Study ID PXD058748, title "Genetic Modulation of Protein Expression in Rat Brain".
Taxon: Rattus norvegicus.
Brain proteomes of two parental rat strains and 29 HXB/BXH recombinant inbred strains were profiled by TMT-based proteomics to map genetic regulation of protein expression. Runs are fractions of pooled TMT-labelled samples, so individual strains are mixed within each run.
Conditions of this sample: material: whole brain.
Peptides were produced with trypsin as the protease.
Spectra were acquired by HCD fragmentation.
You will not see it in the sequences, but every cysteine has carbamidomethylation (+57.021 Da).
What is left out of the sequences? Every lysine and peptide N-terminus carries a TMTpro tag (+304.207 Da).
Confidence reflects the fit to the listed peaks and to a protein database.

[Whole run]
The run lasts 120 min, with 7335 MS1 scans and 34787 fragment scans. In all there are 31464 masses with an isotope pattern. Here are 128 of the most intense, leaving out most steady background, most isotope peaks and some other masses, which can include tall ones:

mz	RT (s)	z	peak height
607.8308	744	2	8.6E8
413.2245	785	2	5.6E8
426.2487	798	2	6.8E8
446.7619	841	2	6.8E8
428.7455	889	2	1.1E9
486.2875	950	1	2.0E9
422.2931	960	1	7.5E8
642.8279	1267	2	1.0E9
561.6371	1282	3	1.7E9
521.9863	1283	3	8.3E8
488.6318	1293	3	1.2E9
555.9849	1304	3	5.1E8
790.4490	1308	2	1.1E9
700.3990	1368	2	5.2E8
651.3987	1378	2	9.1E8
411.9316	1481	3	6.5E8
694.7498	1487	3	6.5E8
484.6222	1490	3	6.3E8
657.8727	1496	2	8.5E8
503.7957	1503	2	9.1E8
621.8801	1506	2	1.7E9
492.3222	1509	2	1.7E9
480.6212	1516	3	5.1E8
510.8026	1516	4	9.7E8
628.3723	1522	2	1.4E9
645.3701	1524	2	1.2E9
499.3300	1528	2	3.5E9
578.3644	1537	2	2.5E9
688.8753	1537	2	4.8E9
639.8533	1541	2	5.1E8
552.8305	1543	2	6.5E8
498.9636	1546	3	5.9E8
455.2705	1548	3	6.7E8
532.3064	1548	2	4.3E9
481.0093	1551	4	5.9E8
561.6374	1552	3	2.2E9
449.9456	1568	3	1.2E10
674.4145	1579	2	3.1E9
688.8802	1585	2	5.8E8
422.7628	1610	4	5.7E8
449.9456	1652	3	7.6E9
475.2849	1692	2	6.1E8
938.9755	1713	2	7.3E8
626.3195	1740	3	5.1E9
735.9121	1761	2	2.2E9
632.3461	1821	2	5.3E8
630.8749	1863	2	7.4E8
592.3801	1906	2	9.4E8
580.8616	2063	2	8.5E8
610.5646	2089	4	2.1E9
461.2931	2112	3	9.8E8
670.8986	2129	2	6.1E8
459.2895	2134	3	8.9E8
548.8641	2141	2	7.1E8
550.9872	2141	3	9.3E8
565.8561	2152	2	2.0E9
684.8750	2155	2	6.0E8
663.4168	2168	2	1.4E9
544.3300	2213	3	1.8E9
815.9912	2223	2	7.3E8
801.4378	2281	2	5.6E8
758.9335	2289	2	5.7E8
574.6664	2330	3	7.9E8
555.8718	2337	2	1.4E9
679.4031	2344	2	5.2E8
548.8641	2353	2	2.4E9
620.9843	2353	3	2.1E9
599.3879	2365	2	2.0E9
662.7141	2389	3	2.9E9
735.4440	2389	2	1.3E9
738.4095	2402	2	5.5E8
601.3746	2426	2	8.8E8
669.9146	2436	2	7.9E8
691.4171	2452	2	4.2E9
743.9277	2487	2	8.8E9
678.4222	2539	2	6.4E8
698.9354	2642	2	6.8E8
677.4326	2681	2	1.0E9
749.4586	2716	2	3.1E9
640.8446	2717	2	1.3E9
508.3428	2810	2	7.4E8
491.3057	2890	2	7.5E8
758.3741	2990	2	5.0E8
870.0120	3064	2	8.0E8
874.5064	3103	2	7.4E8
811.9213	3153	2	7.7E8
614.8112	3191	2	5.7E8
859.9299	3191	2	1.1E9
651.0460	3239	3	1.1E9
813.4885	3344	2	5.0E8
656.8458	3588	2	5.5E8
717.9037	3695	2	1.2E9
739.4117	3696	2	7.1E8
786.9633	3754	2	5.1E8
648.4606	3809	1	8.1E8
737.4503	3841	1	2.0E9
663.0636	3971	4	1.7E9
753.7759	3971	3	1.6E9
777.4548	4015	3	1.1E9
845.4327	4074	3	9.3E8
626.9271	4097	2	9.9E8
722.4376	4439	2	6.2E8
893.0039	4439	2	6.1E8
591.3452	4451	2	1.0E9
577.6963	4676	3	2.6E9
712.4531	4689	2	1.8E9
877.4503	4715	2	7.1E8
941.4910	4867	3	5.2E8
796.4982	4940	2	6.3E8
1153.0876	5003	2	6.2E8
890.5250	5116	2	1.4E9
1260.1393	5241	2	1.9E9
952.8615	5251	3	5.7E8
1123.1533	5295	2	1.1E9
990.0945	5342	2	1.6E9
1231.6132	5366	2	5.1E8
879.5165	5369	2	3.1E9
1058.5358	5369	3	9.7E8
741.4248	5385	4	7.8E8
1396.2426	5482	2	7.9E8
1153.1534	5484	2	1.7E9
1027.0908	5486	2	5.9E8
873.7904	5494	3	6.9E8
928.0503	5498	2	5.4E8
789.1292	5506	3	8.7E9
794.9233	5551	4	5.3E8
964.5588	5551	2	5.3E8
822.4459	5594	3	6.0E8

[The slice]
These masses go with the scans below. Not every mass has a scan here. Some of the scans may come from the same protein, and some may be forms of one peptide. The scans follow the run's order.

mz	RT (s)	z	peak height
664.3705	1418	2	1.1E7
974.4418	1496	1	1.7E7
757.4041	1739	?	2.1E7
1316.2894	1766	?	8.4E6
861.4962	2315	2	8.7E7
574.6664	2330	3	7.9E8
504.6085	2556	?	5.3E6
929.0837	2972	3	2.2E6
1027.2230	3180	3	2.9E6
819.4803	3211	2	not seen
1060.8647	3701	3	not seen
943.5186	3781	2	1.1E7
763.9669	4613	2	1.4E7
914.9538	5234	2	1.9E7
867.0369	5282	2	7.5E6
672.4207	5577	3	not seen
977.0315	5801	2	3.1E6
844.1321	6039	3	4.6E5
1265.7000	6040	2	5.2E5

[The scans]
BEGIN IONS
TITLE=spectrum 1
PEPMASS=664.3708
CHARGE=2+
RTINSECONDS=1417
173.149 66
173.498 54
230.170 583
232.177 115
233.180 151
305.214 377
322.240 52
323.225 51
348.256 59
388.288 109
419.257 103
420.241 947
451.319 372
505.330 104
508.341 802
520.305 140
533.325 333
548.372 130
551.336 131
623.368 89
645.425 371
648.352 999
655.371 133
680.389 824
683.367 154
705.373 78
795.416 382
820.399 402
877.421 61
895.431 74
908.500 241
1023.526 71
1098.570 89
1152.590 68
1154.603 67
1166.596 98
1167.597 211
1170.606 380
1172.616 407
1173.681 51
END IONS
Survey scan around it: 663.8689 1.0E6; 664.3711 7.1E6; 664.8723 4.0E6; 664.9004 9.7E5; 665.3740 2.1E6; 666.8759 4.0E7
First choice: EVDGDGK, probability 0.95
From: Inhibin beta A chain (Inhba, P18331)
Peak labels:
305.214,tag ion
451.319,y1+
505.330,a2+
508.341,y2+
533.325,b2+
623.368,y3+
648.352,b3+
655.371,precursor-H2O++
680.389,y4+
705.373,b4+
795.416,y5+
820.399,b5+
877.421,b6+

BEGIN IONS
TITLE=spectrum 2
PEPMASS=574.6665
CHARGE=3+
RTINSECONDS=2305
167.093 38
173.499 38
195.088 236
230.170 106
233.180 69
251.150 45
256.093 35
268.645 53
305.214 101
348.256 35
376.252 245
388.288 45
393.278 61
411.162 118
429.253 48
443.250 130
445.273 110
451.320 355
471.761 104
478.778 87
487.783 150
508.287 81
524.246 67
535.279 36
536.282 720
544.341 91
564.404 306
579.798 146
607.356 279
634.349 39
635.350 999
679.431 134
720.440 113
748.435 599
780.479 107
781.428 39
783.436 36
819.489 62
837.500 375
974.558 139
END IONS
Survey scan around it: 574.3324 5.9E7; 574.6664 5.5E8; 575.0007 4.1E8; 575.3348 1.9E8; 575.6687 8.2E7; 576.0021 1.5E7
First choice: ACVIHGTDLK, probability 0.99
From: Sodium/potassium-transporting ATPase subunit alpha-3 (Atp1a3, P06687)
Peak labels:
167.093,internal HG-CO
195.088,internal HG
251.150,internal IH
305.214,tag ion
348.256,a1+
376.252,b1+
411.162,internal HGTD
443.250,b5++
451.320,y1+
471.761,b6++
478.778,y6-H2O++
487.783,y6++
508.287,a2+
536.282,b2+
564.404,y2+
579.798,b8++
607.356,a3+
635.350,b3+
679.431,y3+
720.440,a4+
748.435,b4+
780.479,y4+
819.489,y5-H2O+
837.500,y5+
974.558,y6+

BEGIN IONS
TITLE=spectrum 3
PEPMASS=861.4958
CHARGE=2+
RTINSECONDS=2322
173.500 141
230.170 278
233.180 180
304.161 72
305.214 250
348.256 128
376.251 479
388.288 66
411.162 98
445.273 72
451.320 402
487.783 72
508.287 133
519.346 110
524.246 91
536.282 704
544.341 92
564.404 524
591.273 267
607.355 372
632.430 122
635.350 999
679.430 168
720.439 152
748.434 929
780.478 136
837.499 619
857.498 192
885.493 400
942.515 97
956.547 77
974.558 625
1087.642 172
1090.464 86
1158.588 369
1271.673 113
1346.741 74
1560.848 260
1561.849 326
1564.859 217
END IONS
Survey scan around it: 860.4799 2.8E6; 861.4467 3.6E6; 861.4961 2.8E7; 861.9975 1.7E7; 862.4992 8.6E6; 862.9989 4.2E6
The same neutral mass as scan 2, in a different charge state and at about the same time. Recurring here: that scan's b4+, y1+, y2+, y3+, y4+, y5+, y6+ and y6++.
First choice: ACVIHGTDLK, probability 0.99
From: Sodium/potassium-transporting ATPase subunit alpha-3 (Atp1a3, P06687)
Peak labels:
305.214,tag ion
348.256,a1+
376.251,b1+
411.162,internal HGTD
451.320,y1+
487.783,y6++
508.287,a2+
536.282,b2+
564.404,y2+
607.355,a3+
635.350,b3+
679.430,y3+
720.439,a4+
748.434,b4+
780.478,y4+
837.499,y5+
857.498,a5+
885.493,b5+
942.515,b6+
956.547,y6-H2O+
974.558,y6+
1087.642,y7+
1158.588,b8+
1271.673,b9+
1346.741,y9+

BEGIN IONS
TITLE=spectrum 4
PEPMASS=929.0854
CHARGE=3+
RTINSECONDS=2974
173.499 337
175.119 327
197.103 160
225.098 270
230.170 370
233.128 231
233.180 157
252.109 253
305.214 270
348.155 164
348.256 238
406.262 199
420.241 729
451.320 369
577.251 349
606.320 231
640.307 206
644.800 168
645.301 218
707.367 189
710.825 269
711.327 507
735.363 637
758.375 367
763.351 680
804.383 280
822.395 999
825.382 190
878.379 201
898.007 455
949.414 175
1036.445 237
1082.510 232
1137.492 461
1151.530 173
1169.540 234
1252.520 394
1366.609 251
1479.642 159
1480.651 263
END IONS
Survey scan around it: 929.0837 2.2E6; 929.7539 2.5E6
First choice: DWESPYSHNLDTSADSVGNACR, probability 0.99
From: 5'-3' exonuclease PLD3 (Pld3, Q5FVH2)
Peak labels:
175.119,y1+
197.103,internal SH-CO
225.098,internal SH
252.109,internal HN
305.214,tag ion
348.155,internal SPY
420.241,b1+
577.251,y5+
606.320,b2+
644.800,b8-H2O++
645.301,b8-H2O++ isotope
707.367,a3+
710.825,b9++
735.363,b3+
763.351,y7+
804.383,b4-H2O+
822.395,b4+
878.379,y8+
949.414,y9+
1036.445,y10+
1082.510,b6+
1137.492,y11+
1151.530,b7-H2O+
1169.540,b7+
1252.520,y12+
1479.642,y14+
1480.651,y14+ isotope

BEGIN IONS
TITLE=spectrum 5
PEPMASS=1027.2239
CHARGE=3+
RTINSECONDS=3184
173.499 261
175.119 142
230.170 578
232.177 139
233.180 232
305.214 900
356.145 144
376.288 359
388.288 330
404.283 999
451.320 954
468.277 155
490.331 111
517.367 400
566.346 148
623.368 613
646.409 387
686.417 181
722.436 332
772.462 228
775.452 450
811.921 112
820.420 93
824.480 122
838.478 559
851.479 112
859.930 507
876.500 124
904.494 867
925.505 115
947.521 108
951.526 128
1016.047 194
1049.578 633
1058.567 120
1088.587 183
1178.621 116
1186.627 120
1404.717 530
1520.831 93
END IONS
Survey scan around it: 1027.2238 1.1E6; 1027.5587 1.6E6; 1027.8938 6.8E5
First choice: VLEEEPGQGKPEEPTEVGDK, probability 0.99
From: Bromodomain PHD finger transcription factor (Bptf, A0A8I5ZVH2)
Peak labels:
305.214,tag ion
356.145,internal EEP
376.288,a1+
404.283,b1+
451.320,y1+
490.331,internal GK
517.367,b2+
566.346,y2+
623.368,y3+
646.409,b3+
722.436,y4+
772.462,internal PGQGK
775.452,b4+
838.478,b10++
851.479,y5+
876.500,a5+
904.494,b5+
947.521,y12++
951.526,b12++
1016.047,b13++
1049.578,y7+
1058.567,b7+
1088.587,y15++
1178.621,y8+
1186.627,b8+
1404.717,y10+

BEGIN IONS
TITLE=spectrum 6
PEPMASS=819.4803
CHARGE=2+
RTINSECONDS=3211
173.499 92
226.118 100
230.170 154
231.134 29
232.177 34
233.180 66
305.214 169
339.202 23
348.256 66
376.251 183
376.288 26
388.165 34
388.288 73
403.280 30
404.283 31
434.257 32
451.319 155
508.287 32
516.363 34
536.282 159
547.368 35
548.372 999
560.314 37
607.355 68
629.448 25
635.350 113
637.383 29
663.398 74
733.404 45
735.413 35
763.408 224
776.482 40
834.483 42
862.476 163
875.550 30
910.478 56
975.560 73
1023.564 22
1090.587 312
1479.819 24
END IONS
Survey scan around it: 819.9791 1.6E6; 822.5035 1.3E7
First choice: ACVQVLDPK, probability 0.99
From: Chitinase domain-containing protein 1 (Chid1, A0JPQ9)
Peak labels:
305.214,tag ion
348.256,a1+
376.251,b1+
388.165,internal CVQ
451.319,y1+
508.287,a2+
536.282,b2+
548.372,y2+
607.355,a3+
635.350,b3+
663.398,y3+
735.413,a4+
763.408,b4+
776.482,y4+
834.483,a5+
862.476,b5+
875.550,y5+
975.560,b6+
1090.587,b7+

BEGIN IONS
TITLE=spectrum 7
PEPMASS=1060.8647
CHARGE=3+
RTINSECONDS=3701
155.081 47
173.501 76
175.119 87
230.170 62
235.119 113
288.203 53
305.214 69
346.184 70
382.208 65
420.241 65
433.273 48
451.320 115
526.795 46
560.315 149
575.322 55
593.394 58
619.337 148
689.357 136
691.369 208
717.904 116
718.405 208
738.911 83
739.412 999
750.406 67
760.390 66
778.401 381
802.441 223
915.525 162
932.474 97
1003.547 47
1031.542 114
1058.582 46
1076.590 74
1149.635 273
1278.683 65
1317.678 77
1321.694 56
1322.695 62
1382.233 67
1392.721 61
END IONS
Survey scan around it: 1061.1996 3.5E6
First choice: GNGSASPGVQGEGEGSLNEPHLLETINGR, probability 0.99
From: Microtubule crosslinking factor 1 (Mtcl1, A0A8I6AVZ7)
Peak labels:
155.081,internal PG
175.119,y1+
235.119,internal PH
305.214,tag ion
346.184,y3+
382.208,internal PGVQ
526.795,y9++
560.315,y5+
575.322,y10++
689.357,y6+
691.369,b5+
750.406,a6+
760.390,b6-H2O+
778.401,b6+
802.441,y7+
915.525,y8+
932.474,b8+
1003.547,a9+
1031.542,b9+
1149.635,y10+
1278.683,y11+
1392.721,y12+

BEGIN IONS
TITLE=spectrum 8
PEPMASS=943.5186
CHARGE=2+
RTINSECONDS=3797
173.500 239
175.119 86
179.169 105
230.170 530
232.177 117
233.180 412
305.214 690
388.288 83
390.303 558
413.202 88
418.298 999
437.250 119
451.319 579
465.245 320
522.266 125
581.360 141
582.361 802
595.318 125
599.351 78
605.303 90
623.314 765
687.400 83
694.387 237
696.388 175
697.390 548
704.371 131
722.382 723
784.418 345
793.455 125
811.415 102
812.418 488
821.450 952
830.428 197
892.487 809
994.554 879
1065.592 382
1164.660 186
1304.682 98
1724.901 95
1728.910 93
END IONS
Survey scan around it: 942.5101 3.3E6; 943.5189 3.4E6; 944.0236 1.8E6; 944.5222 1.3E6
First choice: CGTVVAPISDMK, probability 0.99
From: Inactive dipeptidyl peptidase 10 (Dpp10, Q6Q629)
Peak labels:
305.214,tag ion
413.202,internal PISD
437.250,a1+
451.319,y1+
465.245,b1+
522.266,b2+
582.361,y2+
595.318,a3+
605.303,b3-H2O+
623.314,b3+
694.387,a4+
697.390,y3+
704.371,b4-H2O+
722.382,b4+
784.418,y4+
793.455,a5+
821.450,b5+
892.487,b6+
994.554,y6+
1065.592,y7+
1164.660,y8+
1304.682,b10+

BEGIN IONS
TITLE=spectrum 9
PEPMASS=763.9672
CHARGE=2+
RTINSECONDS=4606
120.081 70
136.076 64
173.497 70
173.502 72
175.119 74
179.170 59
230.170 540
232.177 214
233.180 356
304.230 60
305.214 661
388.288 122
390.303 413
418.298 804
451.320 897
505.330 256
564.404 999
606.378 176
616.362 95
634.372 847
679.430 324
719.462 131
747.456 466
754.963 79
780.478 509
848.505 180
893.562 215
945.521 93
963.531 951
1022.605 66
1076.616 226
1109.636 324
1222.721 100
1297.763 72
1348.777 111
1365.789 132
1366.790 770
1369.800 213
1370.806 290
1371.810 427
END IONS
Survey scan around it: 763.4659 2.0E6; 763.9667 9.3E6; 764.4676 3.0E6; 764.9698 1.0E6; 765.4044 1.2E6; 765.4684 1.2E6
First choice: LSEITDLK, probability 0.99
From: Spectrin alpha chain, erythrocytic 1 (Spta1, D4A678)
Peak labels:
305.214,tag ion
390.303,a1+
418.298,b1+
451.320,y1+
505.330,b2+
564.404,y2+
606.378,a3+
616.362,b3-H2O+
634.372,b3+
679.430,y3+
719.462,a4+
747.456,b4+
754.963,precursor-H2O++
780.478,y4+
848.505,b5+
893.562,y5+
945.521,b6-H2O+
963.531,b6+
1022.605,y6+
1076.616,b7+
1109.636,y7+

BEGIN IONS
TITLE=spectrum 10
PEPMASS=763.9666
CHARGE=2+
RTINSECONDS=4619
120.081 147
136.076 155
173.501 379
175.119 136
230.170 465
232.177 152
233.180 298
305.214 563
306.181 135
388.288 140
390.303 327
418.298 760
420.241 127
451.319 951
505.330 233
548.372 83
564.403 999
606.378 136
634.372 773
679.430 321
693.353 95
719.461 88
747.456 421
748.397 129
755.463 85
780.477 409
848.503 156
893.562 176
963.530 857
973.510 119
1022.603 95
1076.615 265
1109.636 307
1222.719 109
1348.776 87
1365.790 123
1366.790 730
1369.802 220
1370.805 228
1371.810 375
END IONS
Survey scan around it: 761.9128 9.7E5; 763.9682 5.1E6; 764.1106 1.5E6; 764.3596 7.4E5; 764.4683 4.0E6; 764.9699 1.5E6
Same precursor as scan 9 and at about the same time. The peaks in common include scan 9's b7+, y1+, y2+, y3+, y4+, y5+, y6+ and y7+.
First choice: LSEITDLK, probability 0.99
From: Spectrin alpha chain, erythrocytic 1 (Spta1, D4A678)
Peak labels:
305.214,tag ion
390.303,a1+
418.298,b1+
451.319,y1+
505.330,b2+
564.403,y2+
606.378,a3+
634.372,b3+
679.430,y3+
719.461,a4+
747.456,b4+
780.477,y4+
848.503,b5+
893.562,y5+
963.530,b6+
1022.603,y6+
1076.615,b7+
1109.636,y7+

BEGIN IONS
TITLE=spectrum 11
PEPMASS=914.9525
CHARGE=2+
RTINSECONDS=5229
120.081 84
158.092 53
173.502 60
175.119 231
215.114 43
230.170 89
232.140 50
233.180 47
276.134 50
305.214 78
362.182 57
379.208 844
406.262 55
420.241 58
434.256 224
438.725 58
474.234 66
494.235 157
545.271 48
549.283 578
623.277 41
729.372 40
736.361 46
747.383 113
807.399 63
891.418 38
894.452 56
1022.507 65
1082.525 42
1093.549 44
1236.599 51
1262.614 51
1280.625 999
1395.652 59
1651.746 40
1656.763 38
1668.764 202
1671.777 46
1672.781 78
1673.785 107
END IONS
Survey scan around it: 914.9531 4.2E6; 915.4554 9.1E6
First choice: EDPTFQALEDFGR, probability 0.99
From: Spectrin alpha chain, erythrocytic 1 (Spta1, D4A678)
Peak labels:
120.081,immonium F
158.092,y1-NH3+
175.119,y1+
215.114,y2-NH3+
232.140,y2+
276.134,internal FQ
305.214,tag ion
362.182,y3-NH3+
379.208,y3+
406.262,a1+
434.256,b1+
474.234,internal PTFQ
494.235,y4+
545.271,internal PTFQA
549.283,b2+
623.277,y5+
729.372,b4-H2O+
736.361,y6+
747.383,b4+
807.399,y7+
894.452,b5+
1022.507,b6+
1082.525,y9+
1093.549,b7+
1262.614,y11-H2O+
1280.625,y11+
1395.652,y12+

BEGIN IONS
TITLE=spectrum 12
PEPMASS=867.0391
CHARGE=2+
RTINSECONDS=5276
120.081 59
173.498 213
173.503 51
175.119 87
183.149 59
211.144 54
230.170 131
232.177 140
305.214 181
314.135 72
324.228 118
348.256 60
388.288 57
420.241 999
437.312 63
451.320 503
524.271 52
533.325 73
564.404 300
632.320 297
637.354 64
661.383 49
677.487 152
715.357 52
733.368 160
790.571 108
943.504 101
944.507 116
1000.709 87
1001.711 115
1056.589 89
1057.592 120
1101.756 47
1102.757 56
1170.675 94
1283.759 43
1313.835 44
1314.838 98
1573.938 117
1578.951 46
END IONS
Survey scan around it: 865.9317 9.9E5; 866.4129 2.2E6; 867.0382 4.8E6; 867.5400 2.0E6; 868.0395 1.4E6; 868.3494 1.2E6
First choice: DPDTPILIIK, probability 0.99
From: Advillin (Avil, Q9WU06)
Peak labels:
183.149,internal PI-CO
211.144,internal PI
305.214,tag ion
314.135,internal PDT
324.228,internal PIL
420.241,b1+
437.312,internal PILI
451.320,y1+
524.271,internal PDTPI
564.404,y2+
632.320,b3+
637.354,internal PDTPIL
677.487,y3+
715.357,b4-H2O+
733.368,b4+
790.571,y4+
943.504,b6+
944.507,b6+ isotope
1000.709,y6+
1056.589,b7+
1101.756,y7+
1102.757,y7+ isotope
1313.835,y9+

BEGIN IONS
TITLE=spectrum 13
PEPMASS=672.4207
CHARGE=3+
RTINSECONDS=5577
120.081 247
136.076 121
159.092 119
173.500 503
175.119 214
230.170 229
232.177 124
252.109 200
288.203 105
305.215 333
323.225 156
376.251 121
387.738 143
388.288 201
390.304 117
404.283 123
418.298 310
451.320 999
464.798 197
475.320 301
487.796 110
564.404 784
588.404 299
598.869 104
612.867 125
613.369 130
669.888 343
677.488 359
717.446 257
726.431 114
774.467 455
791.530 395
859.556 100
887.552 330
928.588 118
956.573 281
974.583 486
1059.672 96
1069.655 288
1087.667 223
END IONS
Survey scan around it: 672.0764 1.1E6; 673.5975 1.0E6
First choice: LGIEGLSLHNILK, probability 0.99
From: UDP-glucose:glycoprotein glucosyltransferase 1 (Uggt1, Q9JLA3)
Peak labels:
252.109,internal HN
305.215,tag ion
390.304,a1+
418.298,b1+
451.320,y1+
464.798,y5++
475.320,b2+
564.404,y2+
588.404,b3+
612.867,b9++
613.369,b9++ isotope
669.888,b10++
677.488,y3+
717.446,b4+
726.431,b11++
774.467,b5+
791.530,y4+
859.556,a6+
887.552,b6+
928.588,y5+
956.573,b7-H2O+
974.583,b7+
1059.672,a8+
1069.655,b8-H2O+
1087.667,b8+

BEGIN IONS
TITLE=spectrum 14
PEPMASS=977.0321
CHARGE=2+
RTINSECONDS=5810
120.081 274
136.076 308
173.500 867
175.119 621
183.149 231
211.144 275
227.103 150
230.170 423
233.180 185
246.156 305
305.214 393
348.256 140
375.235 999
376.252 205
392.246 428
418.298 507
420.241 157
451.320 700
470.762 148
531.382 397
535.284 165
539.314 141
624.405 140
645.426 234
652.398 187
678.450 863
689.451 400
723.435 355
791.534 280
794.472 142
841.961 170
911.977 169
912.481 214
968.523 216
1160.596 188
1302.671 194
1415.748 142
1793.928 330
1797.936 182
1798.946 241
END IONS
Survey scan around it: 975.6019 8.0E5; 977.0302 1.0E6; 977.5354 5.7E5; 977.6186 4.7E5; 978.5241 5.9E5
First choice: SFLAAANEEILDSLR, probability 0.99
From: Bromodomain PHD finger transcription factor (Bptf, A0A8I5ZVH2)
Peak labels:
120.081,immonium F
175.119,y1+
305.214,tag ion
375.235,y3+
392.246,b1+
539.314,b2+
624.405,a3+
652.398,b3+
723.435,b4+
794.472,b5+
968.523,precursor-NH3++

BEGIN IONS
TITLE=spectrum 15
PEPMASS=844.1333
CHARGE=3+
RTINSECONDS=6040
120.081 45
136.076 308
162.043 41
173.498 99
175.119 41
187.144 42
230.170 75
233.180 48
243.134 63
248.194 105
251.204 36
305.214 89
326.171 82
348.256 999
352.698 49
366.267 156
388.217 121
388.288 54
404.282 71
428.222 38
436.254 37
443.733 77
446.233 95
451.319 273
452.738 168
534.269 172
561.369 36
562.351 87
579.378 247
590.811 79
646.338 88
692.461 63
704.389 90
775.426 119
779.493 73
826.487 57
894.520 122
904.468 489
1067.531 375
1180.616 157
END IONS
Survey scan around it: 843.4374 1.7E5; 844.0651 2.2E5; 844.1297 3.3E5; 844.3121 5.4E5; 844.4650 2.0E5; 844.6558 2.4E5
First choice: VENGAEYILETIDSLQK, probability 0.99
From: SH2B adapter protein 2 (Sh2b2, Q9Z200)
Peak labels:
136.076,immonium Y
243.134,internal LE
305.214,tag ion
404.282,b1+
451.319,y1+
561.369,y2-H2O+
562.351,y2-NH3+
579.378,y2+
692.461,y3+
704.389,b4+
775.426,b5+
779.493,y4+
894.520,y5+
904.468,b6+
1067.531,b7+
1180.616,b8+

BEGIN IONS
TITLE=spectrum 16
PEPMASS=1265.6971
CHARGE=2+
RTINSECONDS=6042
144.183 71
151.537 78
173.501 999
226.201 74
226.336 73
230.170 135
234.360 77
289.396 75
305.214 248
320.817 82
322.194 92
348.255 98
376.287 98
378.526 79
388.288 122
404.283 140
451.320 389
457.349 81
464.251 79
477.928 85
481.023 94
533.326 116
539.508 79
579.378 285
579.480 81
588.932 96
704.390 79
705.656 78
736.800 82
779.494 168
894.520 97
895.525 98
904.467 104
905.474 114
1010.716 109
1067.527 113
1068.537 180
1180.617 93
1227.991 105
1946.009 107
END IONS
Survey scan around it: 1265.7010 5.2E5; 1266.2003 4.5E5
The same neutral mass as scan 15, at another charge and at about the same time. Recurring here: that scan's b4+, b6+, b7+, b8+, y1+, y2+, y4+ and y5+.
First choice: VENGAEYILETIDSLQK, probability 0.99
From: SH2B adapter protein 2 (Sh2b2, Q9Z200)
Peak labels:
305.214,tag ion
376.287,a1+
404.283,b1+
451.320,y1+
533.326,b2+
579.378,y2+
704.390,b4+
779.494,y4+
894.520,y5+
895.525,y5+ isotope
904.467,b6+
905.474,b6+ isotope
1067.527,b7+
1180.617,b8+

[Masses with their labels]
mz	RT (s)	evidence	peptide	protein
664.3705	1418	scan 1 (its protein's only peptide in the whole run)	EVDGDGK	Inhba (rests on one peptide)
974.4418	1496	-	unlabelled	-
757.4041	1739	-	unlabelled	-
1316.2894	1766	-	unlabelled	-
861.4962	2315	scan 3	ACVIHGTDLK	Atp1a3
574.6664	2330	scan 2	ACVIHGTDLK	Atp1a3
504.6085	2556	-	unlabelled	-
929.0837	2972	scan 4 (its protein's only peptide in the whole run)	DWESPYSHNLDTSADSVGNACR	Pld3 (rests on one peptide)
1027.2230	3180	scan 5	VLEEEPGQGKPEEPTEVGDK	Bptf
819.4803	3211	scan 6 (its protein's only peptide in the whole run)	ACVQVLDPK	Chid1 (rests on one peptide)
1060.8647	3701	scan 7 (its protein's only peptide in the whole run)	GNGSASPGVQGEGEGSLNEPHLLETINGR	Mtcl1 (rests on one peptide)
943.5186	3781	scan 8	CGTVVAPISDMK	Dpp10
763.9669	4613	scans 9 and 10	LSEITDLK	Spta1
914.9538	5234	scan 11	EDPTFQALEDFGR	Spta1
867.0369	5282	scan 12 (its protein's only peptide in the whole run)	DPDTPILIIK	Avil (rests on one peptide)
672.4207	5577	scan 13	LGIEGLSLHNILK	Uggt1
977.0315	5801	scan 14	SFLAAANEEILDSLR	Bptf
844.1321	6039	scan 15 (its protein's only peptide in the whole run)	VENGAEYILETIDSLQK	Sh2b2 (rests on one peptide)
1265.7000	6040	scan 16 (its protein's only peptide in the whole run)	VENGAEYILETIDSLQK	Sh2b2 (rests on one peptide)

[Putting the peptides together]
- Scans 5 and 14: 2 peptides of Bromodomain PHD finger transcription factor (Bptf, A0A8I5ZVH2). These scans cover residues 557-571 and 622-641 of its 3111 residues.
- Scans 9, 10 and 11: 2 peptides of Spectrin alpha chain, erythrocytic 1 (Spta1, D4A678). These scans cover residues 1339-1351 and 1981-1988 of its 2415 residues.